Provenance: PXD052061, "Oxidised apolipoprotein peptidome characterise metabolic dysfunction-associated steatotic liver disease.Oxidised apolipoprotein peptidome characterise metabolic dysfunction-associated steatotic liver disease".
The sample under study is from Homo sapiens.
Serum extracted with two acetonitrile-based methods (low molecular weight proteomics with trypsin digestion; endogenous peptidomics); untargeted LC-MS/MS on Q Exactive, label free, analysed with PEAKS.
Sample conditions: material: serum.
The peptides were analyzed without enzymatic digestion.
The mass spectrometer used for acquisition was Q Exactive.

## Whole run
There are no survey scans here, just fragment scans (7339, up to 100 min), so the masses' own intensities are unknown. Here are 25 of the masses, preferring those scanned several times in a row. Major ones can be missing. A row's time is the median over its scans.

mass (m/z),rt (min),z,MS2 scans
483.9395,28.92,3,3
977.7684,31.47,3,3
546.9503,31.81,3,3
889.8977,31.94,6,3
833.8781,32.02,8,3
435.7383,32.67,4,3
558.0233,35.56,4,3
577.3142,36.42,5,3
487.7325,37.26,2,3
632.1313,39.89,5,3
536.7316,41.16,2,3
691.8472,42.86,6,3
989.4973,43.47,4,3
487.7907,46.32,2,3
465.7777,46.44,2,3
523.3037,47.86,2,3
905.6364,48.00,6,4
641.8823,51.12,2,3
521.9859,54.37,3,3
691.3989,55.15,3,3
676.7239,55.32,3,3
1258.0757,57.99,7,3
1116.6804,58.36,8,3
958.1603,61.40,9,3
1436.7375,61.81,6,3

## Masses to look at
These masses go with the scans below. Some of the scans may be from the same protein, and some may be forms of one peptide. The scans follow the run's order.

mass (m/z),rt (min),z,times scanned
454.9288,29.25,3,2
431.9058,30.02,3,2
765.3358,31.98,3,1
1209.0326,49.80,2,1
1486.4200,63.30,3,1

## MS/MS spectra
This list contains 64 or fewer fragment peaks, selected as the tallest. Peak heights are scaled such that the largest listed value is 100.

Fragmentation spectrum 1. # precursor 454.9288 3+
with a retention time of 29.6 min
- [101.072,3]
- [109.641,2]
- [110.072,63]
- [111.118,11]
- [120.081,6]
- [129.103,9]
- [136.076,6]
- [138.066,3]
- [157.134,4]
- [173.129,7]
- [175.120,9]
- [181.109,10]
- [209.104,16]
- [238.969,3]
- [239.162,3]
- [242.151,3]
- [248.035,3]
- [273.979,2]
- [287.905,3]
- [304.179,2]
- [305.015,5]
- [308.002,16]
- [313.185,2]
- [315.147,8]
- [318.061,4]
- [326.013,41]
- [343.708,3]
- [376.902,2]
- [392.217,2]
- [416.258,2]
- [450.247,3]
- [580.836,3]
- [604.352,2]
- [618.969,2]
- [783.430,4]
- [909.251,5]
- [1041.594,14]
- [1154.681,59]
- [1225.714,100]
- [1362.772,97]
Fragment matches:
- 175.12: y1 +R
- 416.26: y3 +QI
- 343.71: y5++ +NR
- 1041.59: y8 +QLN
- 1154.68: y9 +L
- 1225.71: y10 +A
- 209.10: b2 +HA
- 450.25: b4 +LQ
- 783.43: y6-NH3
- 392.22: y6-NH3++
- 304.18: b3-H2O
- 181.11: a2
- 1362.77: parent
- 242.15: LQ internal
- 101.07: imm Q
- 110.07: imm H
Plausible peptides: {"HALQLNNRQIR": 0.98}

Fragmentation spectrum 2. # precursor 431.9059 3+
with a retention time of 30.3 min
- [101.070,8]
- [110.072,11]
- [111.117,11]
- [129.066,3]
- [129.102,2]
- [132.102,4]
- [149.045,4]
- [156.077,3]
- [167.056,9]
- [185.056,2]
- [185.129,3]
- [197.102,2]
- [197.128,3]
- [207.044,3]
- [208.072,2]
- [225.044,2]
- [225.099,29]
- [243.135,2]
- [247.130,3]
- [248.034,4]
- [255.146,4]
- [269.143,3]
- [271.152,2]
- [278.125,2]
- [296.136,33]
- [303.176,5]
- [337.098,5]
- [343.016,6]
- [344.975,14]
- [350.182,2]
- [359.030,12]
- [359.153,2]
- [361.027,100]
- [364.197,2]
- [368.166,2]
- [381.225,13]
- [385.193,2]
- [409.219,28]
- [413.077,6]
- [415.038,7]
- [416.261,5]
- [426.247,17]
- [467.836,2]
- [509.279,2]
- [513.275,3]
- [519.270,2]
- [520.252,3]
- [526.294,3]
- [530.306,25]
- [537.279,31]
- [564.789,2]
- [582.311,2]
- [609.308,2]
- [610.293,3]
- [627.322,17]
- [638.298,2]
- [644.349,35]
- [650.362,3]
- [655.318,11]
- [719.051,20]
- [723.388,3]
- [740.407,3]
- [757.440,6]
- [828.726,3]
Fragment matches:
- 132.10: y1 +I
- 416.26: y3 +RQ
- 530.31: y4 +N
- 644.35: y5 +N
- 757.44: y6 +L
- 225.10: b2 +SH
- 296.14: b3 +A
- 409.22: b4 +L
- 537.28: b5 +Q
- 269.14: b5++
- 650.36: b6 +L
- 243.14: y2-NH3
- 513.28: y4-NH3
- 627.32: y5-NH3
- 740.41: y6-NH3
- 278.13: b3-H2O
- 519.27: b5-H2O
- 520.25: b5-NH3
- 197.10: a2
- 381.23: a4
- 185.13: AL internal
- 271.15: NR internal
- 385.19: NNR internal
- 101.07: imm Q
- 110.07: imm H
Plausible peptides: {"SHALQLNNRQI": 0.99}

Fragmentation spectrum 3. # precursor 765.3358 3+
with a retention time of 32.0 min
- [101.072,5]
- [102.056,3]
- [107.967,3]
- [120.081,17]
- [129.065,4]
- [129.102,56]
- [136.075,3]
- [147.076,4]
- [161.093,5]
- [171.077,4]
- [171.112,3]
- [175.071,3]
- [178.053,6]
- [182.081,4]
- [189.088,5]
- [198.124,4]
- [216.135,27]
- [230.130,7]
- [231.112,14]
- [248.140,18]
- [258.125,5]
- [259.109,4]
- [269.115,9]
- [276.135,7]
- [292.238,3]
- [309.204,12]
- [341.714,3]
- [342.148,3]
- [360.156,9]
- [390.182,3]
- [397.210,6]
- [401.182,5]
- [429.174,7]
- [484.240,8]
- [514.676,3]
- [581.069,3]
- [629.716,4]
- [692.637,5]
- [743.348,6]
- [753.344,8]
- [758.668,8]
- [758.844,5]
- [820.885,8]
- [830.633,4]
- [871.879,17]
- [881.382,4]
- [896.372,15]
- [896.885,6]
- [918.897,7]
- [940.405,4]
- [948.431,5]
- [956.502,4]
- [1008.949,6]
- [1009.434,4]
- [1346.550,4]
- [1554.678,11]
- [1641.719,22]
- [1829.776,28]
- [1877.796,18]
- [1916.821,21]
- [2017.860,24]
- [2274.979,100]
Fragment matches:
- 1829.78: y14
- 1916.82: y15 +S
- 2017.86: y16 +T
- 1009.43: y16++
- 753.34: b12++
- 101.07: imm Q
- 102.06: imm E
- 120.08: imm F
- 136.08: imm Y
Plausible peptides: {"YITSDC(cam)GHTWRQVFEEEH": 0.50}

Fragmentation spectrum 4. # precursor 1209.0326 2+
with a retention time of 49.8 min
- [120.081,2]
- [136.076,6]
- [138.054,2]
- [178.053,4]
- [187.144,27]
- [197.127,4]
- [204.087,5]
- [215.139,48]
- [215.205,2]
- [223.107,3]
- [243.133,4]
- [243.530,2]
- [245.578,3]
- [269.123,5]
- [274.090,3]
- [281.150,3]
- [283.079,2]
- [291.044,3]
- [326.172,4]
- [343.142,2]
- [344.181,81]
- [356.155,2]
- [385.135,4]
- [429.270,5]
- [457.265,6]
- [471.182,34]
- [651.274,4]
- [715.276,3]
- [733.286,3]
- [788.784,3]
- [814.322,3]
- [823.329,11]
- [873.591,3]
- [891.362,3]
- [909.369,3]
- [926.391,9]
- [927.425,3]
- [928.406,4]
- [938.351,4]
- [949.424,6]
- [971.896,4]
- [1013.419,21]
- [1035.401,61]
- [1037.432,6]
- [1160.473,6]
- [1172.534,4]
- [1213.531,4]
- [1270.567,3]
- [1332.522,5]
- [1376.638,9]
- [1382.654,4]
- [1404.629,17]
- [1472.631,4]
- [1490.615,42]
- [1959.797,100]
Fragment matches: none
Plausible peptides: no confident match

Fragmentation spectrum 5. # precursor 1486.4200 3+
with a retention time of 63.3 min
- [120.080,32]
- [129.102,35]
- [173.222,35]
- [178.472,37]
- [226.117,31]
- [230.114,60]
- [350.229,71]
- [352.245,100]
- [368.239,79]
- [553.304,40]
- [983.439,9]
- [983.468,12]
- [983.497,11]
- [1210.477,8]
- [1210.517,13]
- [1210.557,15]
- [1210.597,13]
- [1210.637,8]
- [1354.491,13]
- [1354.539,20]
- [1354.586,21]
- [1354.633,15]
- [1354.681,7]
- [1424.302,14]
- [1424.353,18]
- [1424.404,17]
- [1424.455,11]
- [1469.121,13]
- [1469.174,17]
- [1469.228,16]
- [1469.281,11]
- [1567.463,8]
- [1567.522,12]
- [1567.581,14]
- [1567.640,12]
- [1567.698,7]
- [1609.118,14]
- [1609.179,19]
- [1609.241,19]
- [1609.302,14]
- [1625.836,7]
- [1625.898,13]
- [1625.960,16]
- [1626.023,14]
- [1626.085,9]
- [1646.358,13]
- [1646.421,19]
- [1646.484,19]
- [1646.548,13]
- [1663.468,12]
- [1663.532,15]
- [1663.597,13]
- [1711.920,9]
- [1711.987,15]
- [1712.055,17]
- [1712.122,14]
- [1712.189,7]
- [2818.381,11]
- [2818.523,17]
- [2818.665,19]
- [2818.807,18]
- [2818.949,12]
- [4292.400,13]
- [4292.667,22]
Fragment matches: none
Plausible peptides: unknown

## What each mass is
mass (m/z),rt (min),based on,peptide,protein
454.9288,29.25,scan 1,HALQLNNRQIR,C4A (or a close relative)
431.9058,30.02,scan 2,SHALQLNNRQI,C4A (or a close relative)
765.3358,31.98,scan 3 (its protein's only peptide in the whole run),YITSDC(cam)GHTWRQVFEEEH (only a guess),"SORCS2, if the peptide is right (rests on one peptide)"
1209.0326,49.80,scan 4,unknown,-
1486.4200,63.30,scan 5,unknown,-

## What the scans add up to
- Scans 1 and 2: 2 peptides of Complement C4-A (C4A, P0C0L4). These scans cover residues 1341-1352 of its 1744 residues. Each could also come from a close relative.